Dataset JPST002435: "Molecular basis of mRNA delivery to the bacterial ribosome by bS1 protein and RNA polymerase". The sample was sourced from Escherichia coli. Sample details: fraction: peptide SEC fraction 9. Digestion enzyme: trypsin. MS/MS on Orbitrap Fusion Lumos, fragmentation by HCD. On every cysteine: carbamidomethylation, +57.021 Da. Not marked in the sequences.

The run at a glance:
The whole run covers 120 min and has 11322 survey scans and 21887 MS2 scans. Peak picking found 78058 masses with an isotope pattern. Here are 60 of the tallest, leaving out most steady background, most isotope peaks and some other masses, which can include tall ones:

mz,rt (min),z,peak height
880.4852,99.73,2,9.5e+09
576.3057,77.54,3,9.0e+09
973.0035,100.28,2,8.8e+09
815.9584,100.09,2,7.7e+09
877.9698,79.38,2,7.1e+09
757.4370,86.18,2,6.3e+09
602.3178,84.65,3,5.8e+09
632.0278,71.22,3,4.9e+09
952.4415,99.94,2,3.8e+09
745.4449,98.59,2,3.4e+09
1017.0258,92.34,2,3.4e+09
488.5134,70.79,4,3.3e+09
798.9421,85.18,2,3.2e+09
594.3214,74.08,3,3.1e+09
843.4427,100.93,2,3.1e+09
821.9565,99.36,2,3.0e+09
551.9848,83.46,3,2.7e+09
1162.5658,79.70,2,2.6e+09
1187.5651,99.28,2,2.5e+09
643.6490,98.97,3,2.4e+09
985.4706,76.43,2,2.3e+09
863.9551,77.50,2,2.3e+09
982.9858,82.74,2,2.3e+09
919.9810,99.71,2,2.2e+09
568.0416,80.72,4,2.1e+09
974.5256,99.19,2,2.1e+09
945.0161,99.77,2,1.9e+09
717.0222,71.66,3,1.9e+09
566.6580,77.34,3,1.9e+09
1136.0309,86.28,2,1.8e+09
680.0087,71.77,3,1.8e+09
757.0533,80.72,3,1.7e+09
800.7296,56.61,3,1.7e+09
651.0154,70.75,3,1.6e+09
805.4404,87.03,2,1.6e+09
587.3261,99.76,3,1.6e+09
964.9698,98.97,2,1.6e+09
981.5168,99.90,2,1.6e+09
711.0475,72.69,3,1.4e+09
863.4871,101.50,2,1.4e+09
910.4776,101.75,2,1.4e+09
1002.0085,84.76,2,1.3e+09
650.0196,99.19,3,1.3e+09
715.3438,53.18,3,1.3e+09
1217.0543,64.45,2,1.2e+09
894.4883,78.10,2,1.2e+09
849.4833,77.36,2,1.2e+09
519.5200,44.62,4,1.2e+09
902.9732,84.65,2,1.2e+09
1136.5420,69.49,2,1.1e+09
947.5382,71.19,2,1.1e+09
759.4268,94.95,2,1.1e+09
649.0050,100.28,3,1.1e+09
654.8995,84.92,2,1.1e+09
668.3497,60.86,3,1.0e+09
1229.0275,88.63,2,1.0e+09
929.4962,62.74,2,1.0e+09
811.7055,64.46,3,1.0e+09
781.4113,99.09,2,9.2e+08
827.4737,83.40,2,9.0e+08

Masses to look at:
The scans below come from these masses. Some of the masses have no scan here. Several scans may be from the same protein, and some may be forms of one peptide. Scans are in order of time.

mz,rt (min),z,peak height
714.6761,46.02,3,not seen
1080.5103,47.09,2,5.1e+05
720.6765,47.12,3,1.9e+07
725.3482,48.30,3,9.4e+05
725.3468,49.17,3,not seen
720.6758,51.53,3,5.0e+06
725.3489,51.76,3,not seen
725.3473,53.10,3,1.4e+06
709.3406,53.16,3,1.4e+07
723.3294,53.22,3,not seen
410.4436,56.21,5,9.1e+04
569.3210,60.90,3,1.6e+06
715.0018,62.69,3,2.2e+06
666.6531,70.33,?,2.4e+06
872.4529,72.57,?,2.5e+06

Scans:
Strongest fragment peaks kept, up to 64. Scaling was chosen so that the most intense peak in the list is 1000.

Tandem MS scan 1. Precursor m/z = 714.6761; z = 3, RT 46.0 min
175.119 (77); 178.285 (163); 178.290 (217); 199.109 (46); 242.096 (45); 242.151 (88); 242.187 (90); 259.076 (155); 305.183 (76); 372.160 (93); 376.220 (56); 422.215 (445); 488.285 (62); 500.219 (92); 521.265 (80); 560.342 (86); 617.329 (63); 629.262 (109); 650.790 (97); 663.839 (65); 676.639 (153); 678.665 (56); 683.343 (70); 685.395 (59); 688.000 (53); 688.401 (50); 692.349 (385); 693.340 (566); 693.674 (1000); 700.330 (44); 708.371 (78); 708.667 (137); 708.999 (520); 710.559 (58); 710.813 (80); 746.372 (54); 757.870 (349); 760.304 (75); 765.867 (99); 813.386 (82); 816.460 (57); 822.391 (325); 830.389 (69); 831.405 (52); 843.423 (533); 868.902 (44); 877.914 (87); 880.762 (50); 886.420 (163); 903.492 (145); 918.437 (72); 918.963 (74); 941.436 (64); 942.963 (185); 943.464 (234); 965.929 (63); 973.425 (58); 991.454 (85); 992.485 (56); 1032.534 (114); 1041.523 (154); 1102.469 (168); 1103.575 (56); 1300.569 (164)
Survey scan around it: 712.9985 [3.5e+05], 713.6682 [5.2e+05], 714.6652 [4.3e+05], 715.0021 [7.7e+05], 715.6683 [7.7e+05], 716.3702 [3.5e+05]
Peptide call: not identified

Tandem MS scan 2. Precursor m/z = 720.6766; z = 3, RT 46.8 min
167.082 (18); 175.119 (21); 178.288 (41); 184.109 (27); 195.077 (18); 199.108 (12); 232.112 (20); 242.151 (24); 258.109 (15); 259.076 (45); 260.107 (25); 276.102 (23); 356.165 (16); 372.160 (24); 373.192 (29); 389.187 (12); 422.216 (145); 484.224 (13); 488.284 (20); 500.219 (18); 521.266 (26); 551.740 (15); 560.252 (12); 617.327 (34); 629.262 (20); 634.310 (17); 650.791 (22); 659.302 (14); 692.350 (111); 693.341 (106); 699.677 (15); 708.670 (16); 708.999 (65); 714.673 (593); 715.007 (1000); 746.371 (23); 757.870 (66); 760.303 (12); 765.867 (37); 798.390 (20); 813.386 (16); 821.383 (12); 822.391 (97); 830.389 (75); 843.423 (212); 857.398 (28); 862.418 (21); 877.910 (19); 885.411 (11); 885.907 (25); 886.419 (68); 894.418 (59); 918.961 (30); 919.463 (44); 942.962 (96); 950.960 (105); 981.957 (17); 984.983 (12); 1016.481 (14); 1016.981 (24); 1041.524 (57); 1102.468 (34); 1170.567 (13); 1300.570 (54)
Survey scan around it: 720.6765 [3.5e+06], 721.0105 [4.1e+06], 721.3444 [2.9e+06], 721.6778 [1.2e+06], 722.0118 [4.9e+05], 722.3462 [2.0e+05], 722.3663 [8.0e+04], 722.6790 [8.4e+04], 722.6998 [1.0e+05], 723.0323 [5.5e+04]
Peptide call: QM[+15.9949]LQEMGREPTPEELAER
How sure: secure
Not ruled out: none close
Peak annotations: 175.119 y1, 488.284 y4, 617.327 y5, 746.371 y6, 843.423 y7, 422.216 y7^2+, 1041.524 y9, 521.266 y9^2+, 1170.567 y10, 692.350 y12^2+, 757.870 y13^2+, 822.391 y14^2+, 886.419 y15^2+, 942.962 y16^2+, 1016.481 y17^2+, 276.102 b2, 389.187 b3, 560.252 b9^2+, 659.302 b11^2+, 813.386 y14-H2O^2+, 877.910 y15-NH3^2+, 259.076 b2-NH3, 372.160 b3-NH3, 500.219 b4-NH3, 629.262 b5-NH3, 760.303 b6-NH3, 1102.468 b9-NH3, 551.740 b9-NH3^2+, 1300.570 b11-NH3, 650.791 b11-NH3^2+, 714.673 precursor-H2O^3+, 715.007 precursor-NH3^3+, 199.108 internal PT, 242.151 internal LQ, 258.109 internal QE, 1016.981 y17^2+ iso1

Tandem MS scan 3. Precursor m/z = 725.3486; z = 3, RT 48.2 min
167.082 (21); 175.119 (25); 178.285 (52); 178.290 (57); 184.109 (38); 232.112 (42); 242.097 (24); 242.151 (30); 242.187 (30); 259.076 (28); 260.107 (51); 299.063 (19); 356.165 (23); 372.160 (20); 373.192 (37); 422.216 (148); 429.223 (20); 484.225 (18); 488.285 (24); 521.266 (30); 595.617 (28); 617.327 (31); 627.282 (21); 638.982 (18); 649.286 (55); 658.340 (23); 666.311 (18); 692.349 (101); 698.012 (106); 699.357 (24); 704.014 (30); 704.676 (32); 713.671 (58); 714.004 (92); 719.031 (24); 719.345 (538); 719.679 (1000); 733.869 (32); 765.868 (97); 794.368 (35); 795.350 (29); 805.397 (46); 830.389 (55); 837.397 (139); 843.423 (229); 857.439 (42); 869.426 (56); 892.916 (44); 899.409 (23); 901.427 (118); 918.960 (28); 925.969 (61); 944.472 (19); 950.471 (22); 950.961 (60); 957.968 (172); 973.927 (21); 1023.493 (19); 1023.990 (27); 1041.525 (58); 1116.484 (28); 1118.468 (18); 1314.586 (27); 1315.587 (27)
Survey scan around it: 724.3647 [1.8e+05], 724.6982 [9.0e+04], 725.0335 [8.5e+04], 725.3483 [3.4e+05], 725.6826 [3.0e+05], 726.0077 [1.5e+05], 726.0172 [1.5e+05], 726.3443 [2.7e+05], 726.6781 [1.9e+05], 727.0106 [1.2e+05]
Relative to scan 2, this peptide measures about 14.02 Da heavier. The peaks in common include scan 2's y1, y4, y5, y7, y7^2+, y9, y9^2+ and y12^2+. Shifted by that mass, divided by the ion's charge: that scan's b11^2+ to 666.311, y17^2+ to 1023.493.
Peptide call: QMLQE[+14.0157]M[+15.9949]GREPTPEELAER
How sure: probable
Not ruled out: none close
Peak annotations: 175.119 y1, 488.285 y4, 617.327 y5, 843.423 y7, 422.216 y7^2+, 944.472 y8, 1041.525 y9, 521.266 y9^2+, 692.349 y12^2+, 765.868 y13^2+, 837.397 y14^2+, 901.427 y15^2+, 957.968 y16^2+, 638.982 y16^3+, 1023.493 y17^2+, 260.107 b2, 373.192 b3, 666.311 b11^2+, 733.869 y13-CH4SO^2+, 805.397 y14-CH4SO^2+, 869.426 y15-CH4SO^2+, 892.916 y15-NH3^2+, 925.969 y16-CH4SO^2+, 242.097 b2-H2O, 356.165 b3-NH3, 484.225 b4-NH3, 627.282 b5-NH3, 1116.484 b9-NH3, 1314.586 b11-NH3, 232.112 a2, 704.014 precursor-CH4SO^3+, 719.345 precursor-H2O^3+, 719.679 precursor-NH3^3+, 242.151 internal LQ, 1023.990 y17^2+ iso1, 1315.587 b11-NH3 iso1

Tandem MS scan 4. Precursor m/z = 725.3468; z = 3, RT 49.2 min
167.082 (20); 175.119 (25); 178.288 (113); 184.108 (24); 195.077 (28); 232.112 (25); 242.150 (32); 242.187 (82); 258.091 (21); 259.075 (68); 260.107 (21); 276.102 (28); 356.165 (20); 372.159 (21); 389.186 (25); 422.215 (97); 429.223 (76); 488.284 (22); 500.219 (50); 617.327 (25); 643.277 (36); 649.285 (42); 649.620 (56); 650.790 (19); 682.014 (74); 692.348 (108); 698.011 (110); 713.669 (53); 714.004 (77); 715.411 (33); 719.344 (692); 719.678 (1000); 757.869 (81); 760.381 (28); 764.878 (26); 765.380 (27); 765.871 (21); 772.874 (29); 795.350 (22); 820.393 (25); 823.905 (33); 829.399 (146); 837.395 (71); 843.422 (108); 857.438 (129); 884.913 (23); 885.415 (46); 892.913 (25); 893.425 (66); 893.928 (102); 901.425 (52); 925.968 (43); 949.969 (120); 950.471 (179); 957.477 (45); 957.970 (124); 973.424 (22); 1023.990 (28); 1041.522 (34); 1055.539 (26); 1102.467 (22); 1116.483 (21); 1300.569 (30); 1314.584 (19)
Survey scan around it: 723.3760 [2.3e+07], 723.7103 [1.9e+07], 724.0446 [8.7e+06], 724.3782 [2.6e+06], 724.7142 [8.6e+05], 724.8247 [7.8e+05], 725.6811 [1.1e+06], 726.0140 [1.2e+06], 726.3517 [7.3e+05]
Same precursor as scan 3. A modification may sit on another residue here, which would move the fragments between the two sites. The peaks in common include that scan's y1, y4, y5, y7, y7^2+, y9 and y12^2+.
Peptide call: QM[+15.9949]LQE[+14.0157]MGREPTPEELAER
How sure: favoured
Not ruled out: QM[+15.9949]LQEMGREPTPE[+14.0157]ELAER [outside chance]
The site of the modification is ambiguous.
Peak annotations (top candidate): 175.119 y1, 488.284 y4, 617.327 y5, 843.422 y7, 422.215 y7^2+, 1041.522 y9, 692.348 y12^2+, 757.869 y13^2+, 829.399 y14^2+, 893.425 y15^2+, 949.969 y16^2+, 276.102 b2, 389.186 b3, 820.393 y14-H2O^2+, 884.913 y15-NH3^2+, 258.091 b2-H2O, 259.075 b2-NH3, 372.159 b3-NH3, 500.219 b4-NH3, 643.277 b5-NH3, 1116.483 b9-NH3, 1314.584 b11-NH3, 719.344 precursor-H2O^3+, 719.678 precursor-NH3^3+, 242.150 internal LQ, 885.415 y15-NH3^2+ iso1, 893.928 y15^2+ iso1, 950.471 y16^2+ iso1

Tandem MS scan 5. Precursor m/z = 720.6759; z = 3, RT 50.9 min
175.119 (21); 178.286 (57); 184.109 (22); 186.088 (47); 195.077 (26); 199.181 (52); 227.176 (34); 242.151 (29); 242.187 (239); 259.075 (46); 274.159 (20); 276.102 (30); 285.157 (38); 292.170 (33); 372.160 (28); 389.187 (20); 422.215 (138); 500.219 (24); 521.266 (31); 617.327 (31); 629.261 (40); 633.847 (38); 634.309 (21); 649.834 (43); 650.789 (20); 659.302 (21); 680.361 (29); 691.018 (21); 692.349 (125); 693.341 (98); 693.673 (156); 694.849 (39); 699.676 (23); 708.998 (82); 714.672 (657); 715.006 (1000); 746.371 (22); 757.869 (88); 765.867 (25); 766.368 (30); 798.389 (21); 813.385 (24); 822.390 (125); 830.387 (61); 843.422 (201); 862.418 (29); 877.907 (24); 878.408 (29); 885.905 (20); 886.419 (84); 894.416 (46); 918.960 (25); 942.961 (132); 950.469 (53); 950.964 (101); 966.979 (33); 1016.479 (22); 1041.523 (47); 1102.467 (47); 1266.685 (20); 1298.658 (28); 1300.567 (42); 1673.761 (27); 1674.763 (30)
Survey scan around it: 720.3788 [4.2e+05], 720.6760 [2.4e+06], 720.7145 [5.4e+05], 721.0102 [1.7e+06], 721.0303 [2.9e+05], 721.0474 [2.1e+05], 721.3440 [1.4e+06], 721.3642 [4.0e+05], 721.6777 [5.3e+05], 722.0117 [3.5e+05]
Same precursor as scan 2, but 4 min later. Shared peaks include scan 2's y9, y9^2+, y12^2+, y13^2+, y14^2+, y15^2+, y16^2+ and y17^2+.
Peptide call: QM[+15.9949]LQEMGREPTPEELAER
How sure: secure
Not ruled out: none close
Peak annotations: 175.119 y1, 617.327 y5, 746.371 y6, 843.422 y7, 422.215 y7^2+, 1041.523 y9, 521.266 y9^2+, 692.349 y12^2+, 757.869 y13^2+, 822.390 y14^2+, 886.419 y15^2+, 942.961 y16^2+, 1016.479 y17^2+, 276.102 b2, 389.187 b3, 659.302 b11^2+, 813.385 y14-H2O^2+, 877.907 y15-NH3^2+, 259.075 b2-NH3, 372.160 b3-NH3, 500.219 b4-NH3, 629.261 b5-NH3, 1102.467 b9-NH3, 1300.567 b11-NH3, 650.789 b11-NH3^2+, 714.672 precursor-H2O^3+, 715.006 precursor-NH3^3+, 242.151 internal LQ, 878.408 y15-NH3^2+ iso1

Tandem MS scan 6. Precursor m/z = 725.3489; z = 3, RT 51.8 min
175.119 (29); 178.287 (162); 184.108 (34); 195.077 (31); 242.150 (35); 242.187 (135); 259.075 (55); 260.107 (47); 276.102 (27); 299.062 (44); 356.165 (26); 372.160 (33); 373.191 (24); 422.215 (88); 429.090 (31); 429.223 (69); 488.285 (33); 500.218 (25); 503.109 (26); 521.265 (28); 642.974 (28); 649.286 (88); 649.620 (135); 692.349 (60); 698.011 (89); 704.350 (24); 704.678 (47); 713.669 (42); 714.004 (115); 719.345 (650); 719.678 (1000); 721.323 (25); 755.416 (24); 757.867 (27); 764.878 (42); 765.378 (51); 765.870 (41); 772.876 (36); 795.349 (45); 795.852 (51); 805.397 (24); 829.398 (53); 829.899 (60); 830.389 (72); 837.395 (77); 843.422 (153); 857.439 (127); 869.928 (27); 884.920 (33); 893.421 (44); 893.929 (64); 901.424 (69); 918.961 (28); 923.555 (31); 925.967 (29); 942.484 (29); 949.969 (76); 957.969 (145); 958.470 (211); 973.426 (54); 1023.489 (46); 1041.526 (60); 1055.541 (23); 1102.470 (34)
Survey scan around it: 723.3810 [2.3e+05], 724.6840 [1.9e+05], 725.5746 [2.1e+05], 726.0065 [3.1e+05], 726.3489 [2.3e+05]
Peptide call: QMLQE[+14.0157]M[+15.9949]GREPTPEELAER
How sure: outside chance
Not ruled out: QM[+15.9949]LQE[+14.0157]MGREPTPEELAER [outside chance]; QMLQEM[+15.9949]GREPTPE[+14.0157]ELAER [outside chance]; QMLQEM[+15.9949]GREPTPEE[+14.0157]LAER [outside chance]
The site of the modification is ambiguous.
Peak annotations (top candidate): 175.119 y1, 488.285 y4, 843.422 y7, 422.215 y7^2+, 1041.526 y9, 521.265 y9^2+, 692.349 y12^2+, 765.870 y13^2+, 837.395 y14^2+, 901.424 y15^2+, 957.969 y16^2+, 1023.489 y17^2+, 260.107 b2, 373.191 b3, 805.397 y14-CH4SO^2+, 925.967 y16-CH4SO^2+, 356.165 b3-NH3, 719.345 precursor-H2O^3+, 719.678 precursor-NH3^3+, 242.150 internal LQ, 958.470 y16^2+ iso1

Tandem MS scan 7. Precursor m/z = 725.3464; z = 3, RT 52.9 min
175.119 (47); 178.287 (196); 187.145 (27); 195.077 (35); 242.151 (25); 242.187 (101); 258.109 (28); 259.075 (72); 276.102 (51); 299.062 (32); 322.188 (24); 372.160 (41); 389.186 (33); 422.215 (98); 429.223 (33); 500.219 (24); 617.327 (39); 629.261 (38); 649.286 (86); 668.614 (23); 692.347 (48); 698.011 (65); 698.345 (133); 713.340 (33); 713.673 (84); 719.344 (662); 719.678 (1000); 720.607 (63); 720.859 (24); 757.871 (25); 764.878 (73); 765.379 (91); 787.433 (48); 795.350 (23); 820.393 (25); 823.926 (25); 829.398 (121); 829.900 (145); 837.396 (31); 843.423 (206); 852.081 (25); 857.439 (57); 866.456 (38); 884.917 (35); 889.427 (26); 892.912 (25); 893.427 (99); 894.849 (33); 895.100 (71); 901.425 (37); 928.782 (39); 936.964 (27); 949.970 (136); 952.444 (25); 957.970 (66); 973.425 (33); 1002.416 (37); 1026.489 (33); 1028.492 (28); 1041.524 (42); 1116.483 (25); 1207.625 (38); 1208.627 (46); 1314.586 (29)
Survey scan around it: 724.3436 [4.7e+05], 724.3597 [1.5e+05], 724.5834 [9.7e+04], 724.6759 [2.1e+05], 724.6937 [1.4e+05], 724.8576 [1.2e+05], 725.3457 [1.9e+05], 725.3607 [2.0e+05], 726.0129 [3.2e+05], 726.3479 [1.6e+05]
The same precursor as scan 3, but 5 min later. A modification may sit on another residue here, which would move the fragments between the two sites. The peaks in common include scan 3's y1, y5, y7, y7^2+ and y9.
Peptide call: QM[+15.9949]LQEMGRE[+14.0157]PTPEELAER
How sure: favoured
Not ruled out: QM[+15.9949]LQE[+14.0157]MGREPTPEELAER [outside chance]; QM[+15.9949]LQEMGR[+14.0157]EPTPEELAER [outside chance]
The site of the modification is ambiguous.
Peak annotations (top candidate): 175.119 y1, 617.327 y5, 843.423 y7, 422.215 y7^2+, 1041.524 y9, 764.878 y13^2+, 829.398 y14^2+, 893.427 y15^2+, 949.970 y16^2+, 276.102 b2, 389.186 b3, 820.393 y14-H2O^2+, 884.917 y15-NH3^2+, 259.075 b2-NH3, 372.160 b3-NH3, 500.219 b4-NH3, 629.261 b5-NH3, 973.425 b8-NH3, 1116.483 b9-NH3, 1314.586 b11-NH3, 719.344 precursor-H2O^3+, 719.678 precursor-NH3^3+, 242.151 internal LQ, 258.109 internal QE, 765.379 y13^2+ iso1, 829.900 y14^2+ iso1

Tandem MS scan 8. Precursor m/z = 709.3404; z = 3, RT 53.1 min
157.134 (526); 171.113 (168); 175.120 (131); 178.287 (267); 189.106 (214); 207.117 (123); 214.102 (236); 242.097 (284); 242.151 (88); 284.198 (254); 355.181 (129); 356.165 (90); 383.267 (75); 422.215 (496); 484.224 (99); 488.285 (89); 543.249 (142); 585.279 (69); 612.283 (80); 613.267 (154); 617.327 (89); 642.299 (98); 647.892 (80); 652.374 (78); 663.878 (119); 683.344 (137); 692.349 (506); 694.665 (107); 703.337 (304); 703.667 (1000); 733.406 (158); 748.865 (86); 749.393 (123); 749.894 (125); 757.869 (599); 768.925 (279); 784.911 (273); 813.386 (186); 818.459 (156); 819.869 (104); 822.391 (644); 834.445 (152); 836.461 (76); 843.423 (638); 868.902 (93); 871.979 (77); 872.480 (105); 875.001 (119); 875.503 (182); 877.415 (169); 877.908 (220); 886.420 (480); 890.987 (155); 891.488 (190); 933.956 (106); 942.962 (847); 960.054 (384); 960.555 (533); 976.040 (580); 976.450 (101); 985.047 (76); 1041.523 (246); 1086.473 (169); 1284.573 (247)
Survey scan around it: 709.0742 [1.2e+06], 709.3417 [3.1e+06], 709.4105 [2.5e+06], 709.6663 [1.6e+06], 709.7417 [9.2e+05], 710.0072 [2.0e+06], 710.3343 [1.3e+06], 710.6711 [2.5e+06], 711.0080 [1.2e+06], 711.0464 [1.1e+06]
Peptide call: none found

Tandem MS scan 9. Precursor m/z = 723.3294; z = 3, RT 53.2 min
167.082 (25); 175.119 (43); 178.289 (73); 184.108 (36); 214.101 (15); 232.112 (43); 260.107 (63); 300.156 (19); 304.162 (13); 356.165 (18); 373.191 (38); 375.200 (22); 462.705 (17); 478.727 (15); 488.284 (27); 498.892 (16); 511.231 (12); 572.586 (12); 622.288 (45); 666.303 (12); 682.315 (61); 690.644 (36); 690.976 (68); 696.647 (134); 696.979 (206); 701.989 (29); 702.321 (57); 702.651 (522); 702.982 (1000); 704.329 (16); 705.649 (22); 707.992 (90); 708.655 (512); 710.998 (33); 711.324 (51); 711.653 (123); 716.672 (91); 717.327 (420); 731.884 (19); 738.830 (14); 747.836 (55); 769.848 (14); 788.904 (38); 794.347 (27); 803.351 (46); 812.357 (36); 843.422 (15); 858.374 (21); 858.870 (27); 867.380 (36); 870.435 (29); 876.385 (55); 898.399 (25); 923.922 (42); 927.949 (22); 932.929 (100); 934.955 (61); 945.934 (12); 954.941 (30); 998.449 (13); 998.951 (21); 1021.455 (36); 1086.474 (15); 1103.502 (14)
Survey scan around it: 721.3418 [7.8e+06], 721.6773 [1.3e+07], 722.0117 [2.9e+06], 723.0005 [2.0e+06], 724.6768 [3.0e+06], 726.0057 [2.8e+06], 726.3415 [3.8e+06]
Compared with scan 2, this peptide measures about 7.96 Da heavier. The peaks in common include scan 2's y1, y4 and y7.
Peptide call: QMLQEMGREPTPEELAER with an aluminium ion in place of three protons (+23.958 Da); the site is not settled
How sure: favoured
Not ruled out: none close
Peak annotations: 175.119 y1, 304.162 y2, 375.200 y3, 488.284 y4, 843.422 y7, 704.329 y12^2+, 769.848 y13^2+, 898.399 y15^2+, 954.941 y16^2+, 260.107 b2, 373.191 b3, 945.934 y16-H2O^2+, 356.165 b3-NH3, 478.727 b8-H2O^2+, 232.112 a2, 717.327 precursor-H2O^3+

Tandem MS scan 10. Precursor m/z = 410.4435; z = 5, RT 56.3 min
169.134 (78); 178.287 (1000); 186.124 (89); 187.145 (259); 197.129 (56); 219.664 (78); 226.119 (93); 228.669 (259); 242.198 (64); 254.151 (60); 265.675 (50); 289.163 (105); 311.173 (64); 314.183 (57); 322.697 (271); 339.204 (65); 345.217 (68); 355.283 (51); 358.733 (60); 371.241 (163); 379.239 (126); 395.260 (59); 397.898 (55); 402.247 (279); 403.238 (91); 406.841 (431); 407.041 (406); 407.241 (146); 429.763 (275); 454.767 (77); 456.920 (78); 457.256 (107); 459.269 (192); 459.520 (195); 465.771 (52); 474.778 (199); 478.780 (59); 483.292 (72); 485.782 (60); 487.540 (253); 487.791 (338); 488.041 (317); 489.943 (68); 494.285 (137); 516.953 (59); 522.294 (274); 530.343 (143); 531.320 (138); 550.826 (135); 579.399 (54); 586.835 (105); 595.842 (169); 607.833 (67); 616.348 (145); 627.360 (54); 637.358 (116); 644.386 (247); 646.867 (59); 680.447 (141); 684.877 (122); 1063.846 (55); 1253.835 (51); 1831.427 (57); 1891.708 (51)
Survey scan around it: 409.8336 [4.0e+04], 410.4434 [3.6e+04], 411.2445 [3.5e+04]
Peptide call: TIRIPVHMIETINKLNR
How sure: secure
Not ruled out: none close
Peak annotations: 289.163 y2, 402.247 y3, 530.343 y4, 265.675 y4^2+, 644.386 y5, 322.697 y5^2+, 379.239 y6^2+, 429.763 y7^2+, 494.285 y8^2+, 550.826 y9^2+, 616.348 y10^2+, 684.877 y11^2+, 456.920 y11^3+, 489.943 y12^3+, 522.294 y13^3+, 371.241 b3, 186.124 b3^2+, 680.447 b6, 474.778 b8^2+, 531.320 b9^2+, 595.842 b10^2+, 627.360 y5-NH3, 314.183 y5-NH3^2+, 607.833 y10-NH3^2+, 197.129 b2-H2O, 465.771 b8-H2O^2+, 586.835 b10-H2O^2+, 637.358 b11-H2O^2+, 187.145 a2, 406.841 precursor-H2O^5+, 407.041 precursor-NH3^5+, 407.241 precursor-NH3^5+ iso1, 457.256 y11^3+ iso1

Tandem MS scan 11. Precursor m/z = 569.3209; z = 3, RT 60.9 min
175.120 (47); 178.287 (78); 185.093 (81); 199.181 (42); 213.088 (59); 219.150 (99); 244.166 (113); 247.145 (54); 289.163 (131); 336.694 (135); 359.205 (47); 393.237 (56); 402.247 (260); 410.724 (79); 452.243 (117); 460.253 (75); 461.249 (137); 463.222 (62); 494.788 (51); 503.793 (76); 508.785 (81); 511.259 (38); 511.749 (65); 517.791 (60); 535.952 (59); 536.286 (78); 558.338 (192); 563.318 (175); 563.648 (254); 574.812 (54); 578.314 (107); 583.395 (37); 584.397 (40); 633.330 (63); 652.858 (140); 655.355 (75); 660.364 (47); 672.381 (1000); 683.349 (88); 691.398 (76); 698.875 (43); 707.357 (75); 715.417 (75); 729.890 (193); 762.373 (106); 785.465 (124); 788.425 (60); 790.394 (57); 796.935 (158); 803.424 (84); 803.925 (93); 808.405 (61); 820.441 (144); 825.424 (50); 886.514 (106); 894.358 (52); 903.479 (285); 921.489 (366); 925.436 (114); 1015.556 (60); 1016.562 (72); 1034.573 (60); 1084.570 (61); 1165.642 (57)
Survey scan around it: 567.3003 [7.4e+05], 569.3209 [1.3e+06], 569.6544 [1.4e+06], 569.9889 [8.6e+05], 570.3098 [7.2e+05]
Peptide call: IPVHMIETINK[+27.9949]LNR
How sure: probable
Not ruled out: none close
Peak annotations: 175.120 y1, 289.163 y2, 402.247 y3, 558.338 y4, 672.381 y5, 336.694 y5^2+, 785.465 y6, 393.237 y6^2+, 886.514 y7, 1015.556 y8, 698.875 y11^2+, 796.935 y13^2+, 578.314 b5, 691.398 b6, 820.441 b7, 410.724 b7^2+, 921.489 b8, 461.249 b8^2+, 1034.573 b9, 517.791 b9^2+, 574.812 b10^2+, 652.858 b11^2+, 655.355 y5-NH3, 788.425 y13-NH3^2+, 903.479 b8-H2O, 452.243 b8-H2O^2+, 1016.562 b9-H2O, 508.785 b9-H2O^2+, 563.318 precursor-H2O^3+, 563.648 precursor-NH3^3+, 707.357 internal PVHMIE

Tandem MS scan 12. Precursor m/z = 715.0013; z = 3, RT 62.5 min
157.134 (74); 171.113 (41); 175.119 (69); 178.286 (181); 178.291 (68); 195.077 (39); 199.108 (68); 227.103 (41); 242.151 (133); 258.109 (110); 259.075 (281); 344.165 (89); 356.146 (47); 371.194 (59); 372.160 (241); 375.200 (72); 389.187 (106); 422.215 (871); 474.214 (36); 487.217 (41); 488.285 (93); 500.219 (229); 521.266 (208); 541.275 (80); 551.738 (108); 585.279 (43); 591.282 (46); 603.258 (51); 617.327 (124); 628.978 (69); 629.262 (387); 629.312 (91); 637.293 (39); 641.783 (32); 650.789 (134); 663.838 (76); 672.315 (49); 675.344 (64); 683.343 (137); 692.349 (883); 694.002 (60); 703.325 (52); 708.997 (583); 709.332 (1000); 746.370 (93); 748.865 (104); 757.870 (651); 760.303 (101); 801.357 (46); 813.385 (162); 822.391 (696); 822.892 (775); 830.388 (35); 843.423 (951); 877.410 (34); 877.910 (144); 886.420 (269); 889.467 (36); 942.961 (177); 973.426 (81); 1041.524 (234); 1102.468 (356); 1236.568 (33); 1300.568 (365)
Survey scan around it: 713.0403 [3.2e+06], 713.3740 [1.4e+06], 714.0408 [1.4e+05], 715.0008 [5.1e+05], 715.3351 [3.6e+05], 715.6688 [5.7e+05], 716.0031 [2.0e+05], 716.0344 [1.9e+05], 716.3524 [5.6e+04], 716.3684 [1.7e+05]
Against scan 5, this peptide measures about 17.02 Da lighter. Shared peaks include that scan's y7^2+, y9, y9^2+, y12^2+, y13^2+, y14^2+, y15^2+ and y16^2+. Shifted by that mass, divided by the ion's charge: that scan's b2 to 259.075, b3 to 372.160, b11^2+ to 650.789.
Peptide call: [-17.0265]-QM[+15.9949]LQEMGREPTPEELAER
How sure: secure
Not ruled out: none close
Peak annotations: 175.119 y1, 375.200 y3, 488.285 y4, 617.327 y5, 746.370 y6, 843.423 y7, 422.215 y7^2+, 1041.524 y9, 521.266 y9^2+, 663.838 y11^2+, 692.349 y12^2+, 757.870 y13^2+, 822.391 y14^2+, 886.420 y15^2+, 591.282 y15^3+, 942.961 y16^2+, 628.978 y16^3+, 259.075 b2, 372.160 b3, 500.219 b4, 629.262 b5, 760.303 b6, 973.426 b8, 487.217 b8^2+, 1102.468 b9, 551.738 b9^2+, 1300.568 b11, 650.789 b11^2+, 683.343 y12-H2O^2+, 748.865 y13-H2O^2+, 813.385 y14-H2O^2+, 877.410 y15-H2O^2+, 877.910 y15-NH3^2+, 195.077 b2-CH4SO, 1236.568 b11-CH4SO, 641.783 b11-H2O^2+, 344.165 a3, 708.997 precursor-H2O^3+, 171.113 internal PT-CO, 199.108 internal PT, 227.103 internal EP, 242.151 internal LQ, 258.109 internal QE, 356.146 internal PEE, 371.194 internal LQE, 389.187 internal M[+15.9949]LQ, 474.214 internal EMGR, 629.312 y16^3+ iso1, 709.332 precursor-H2O^3+ iso1, 822.892 y14^2+ iso1

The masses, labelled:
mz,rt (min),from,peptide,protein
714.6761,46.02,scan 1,unassigned,-
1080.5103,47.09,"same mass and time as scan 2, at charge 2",QM[+15.9949]LQEMGREPTPEELAER,rpoD
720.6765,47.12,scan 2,QM[+15.9949]LQEMGREPTPEELAER,rpoD
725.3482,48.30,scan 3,QMLQE[+14.0157]M[+15.9949]GREPTPEELAER,rpoD
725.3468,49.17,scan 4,QM[+15.9949]LQE[+14.0157]MGREPTPEELAER (site uncertain),rpoD
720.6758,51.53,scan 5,QM[+15.9949]LQEMGREPTPEELAER,rpoD
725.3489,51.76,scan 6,QMLQE[+14.0157]M[+15.9949]GREPTPEELAER (only a guess),"rpoD, if the peptide is right"
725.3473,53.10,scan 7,QM[+15.9949]LQEMGRE[+14.0157]PTPEELAER (site uncertain),rpoD
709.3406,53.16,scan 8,unassigned,-
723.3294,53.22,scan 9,QMLQEMGREPTPEELAER with an aluminium ion in place of three protons (+23.958 Da); the site is not settled (uncertain),"rpoD, if the peptide is right"
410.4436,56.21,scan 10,TIRIPVHMIETINKLNR,rpoD
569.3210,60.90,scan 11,IPVHMIETINK[+27.9949]LNR,rpoD
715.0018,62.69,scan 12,[-17.0265]-QM[+15.9949]LQEMGREPTPEELAER,rpoD
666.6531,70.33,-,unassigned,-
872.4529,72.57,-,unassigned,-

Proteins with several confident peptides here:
- Scans 2, 3, 4, 5, 7, 10, 11 and 12: 3 peptides of RNA polymerase sigma factor RpoD (rpoD, P00579). These scans cover residues 449-465 and 469-486 of its 613 residues. Scans 6 and 9 may belong here too.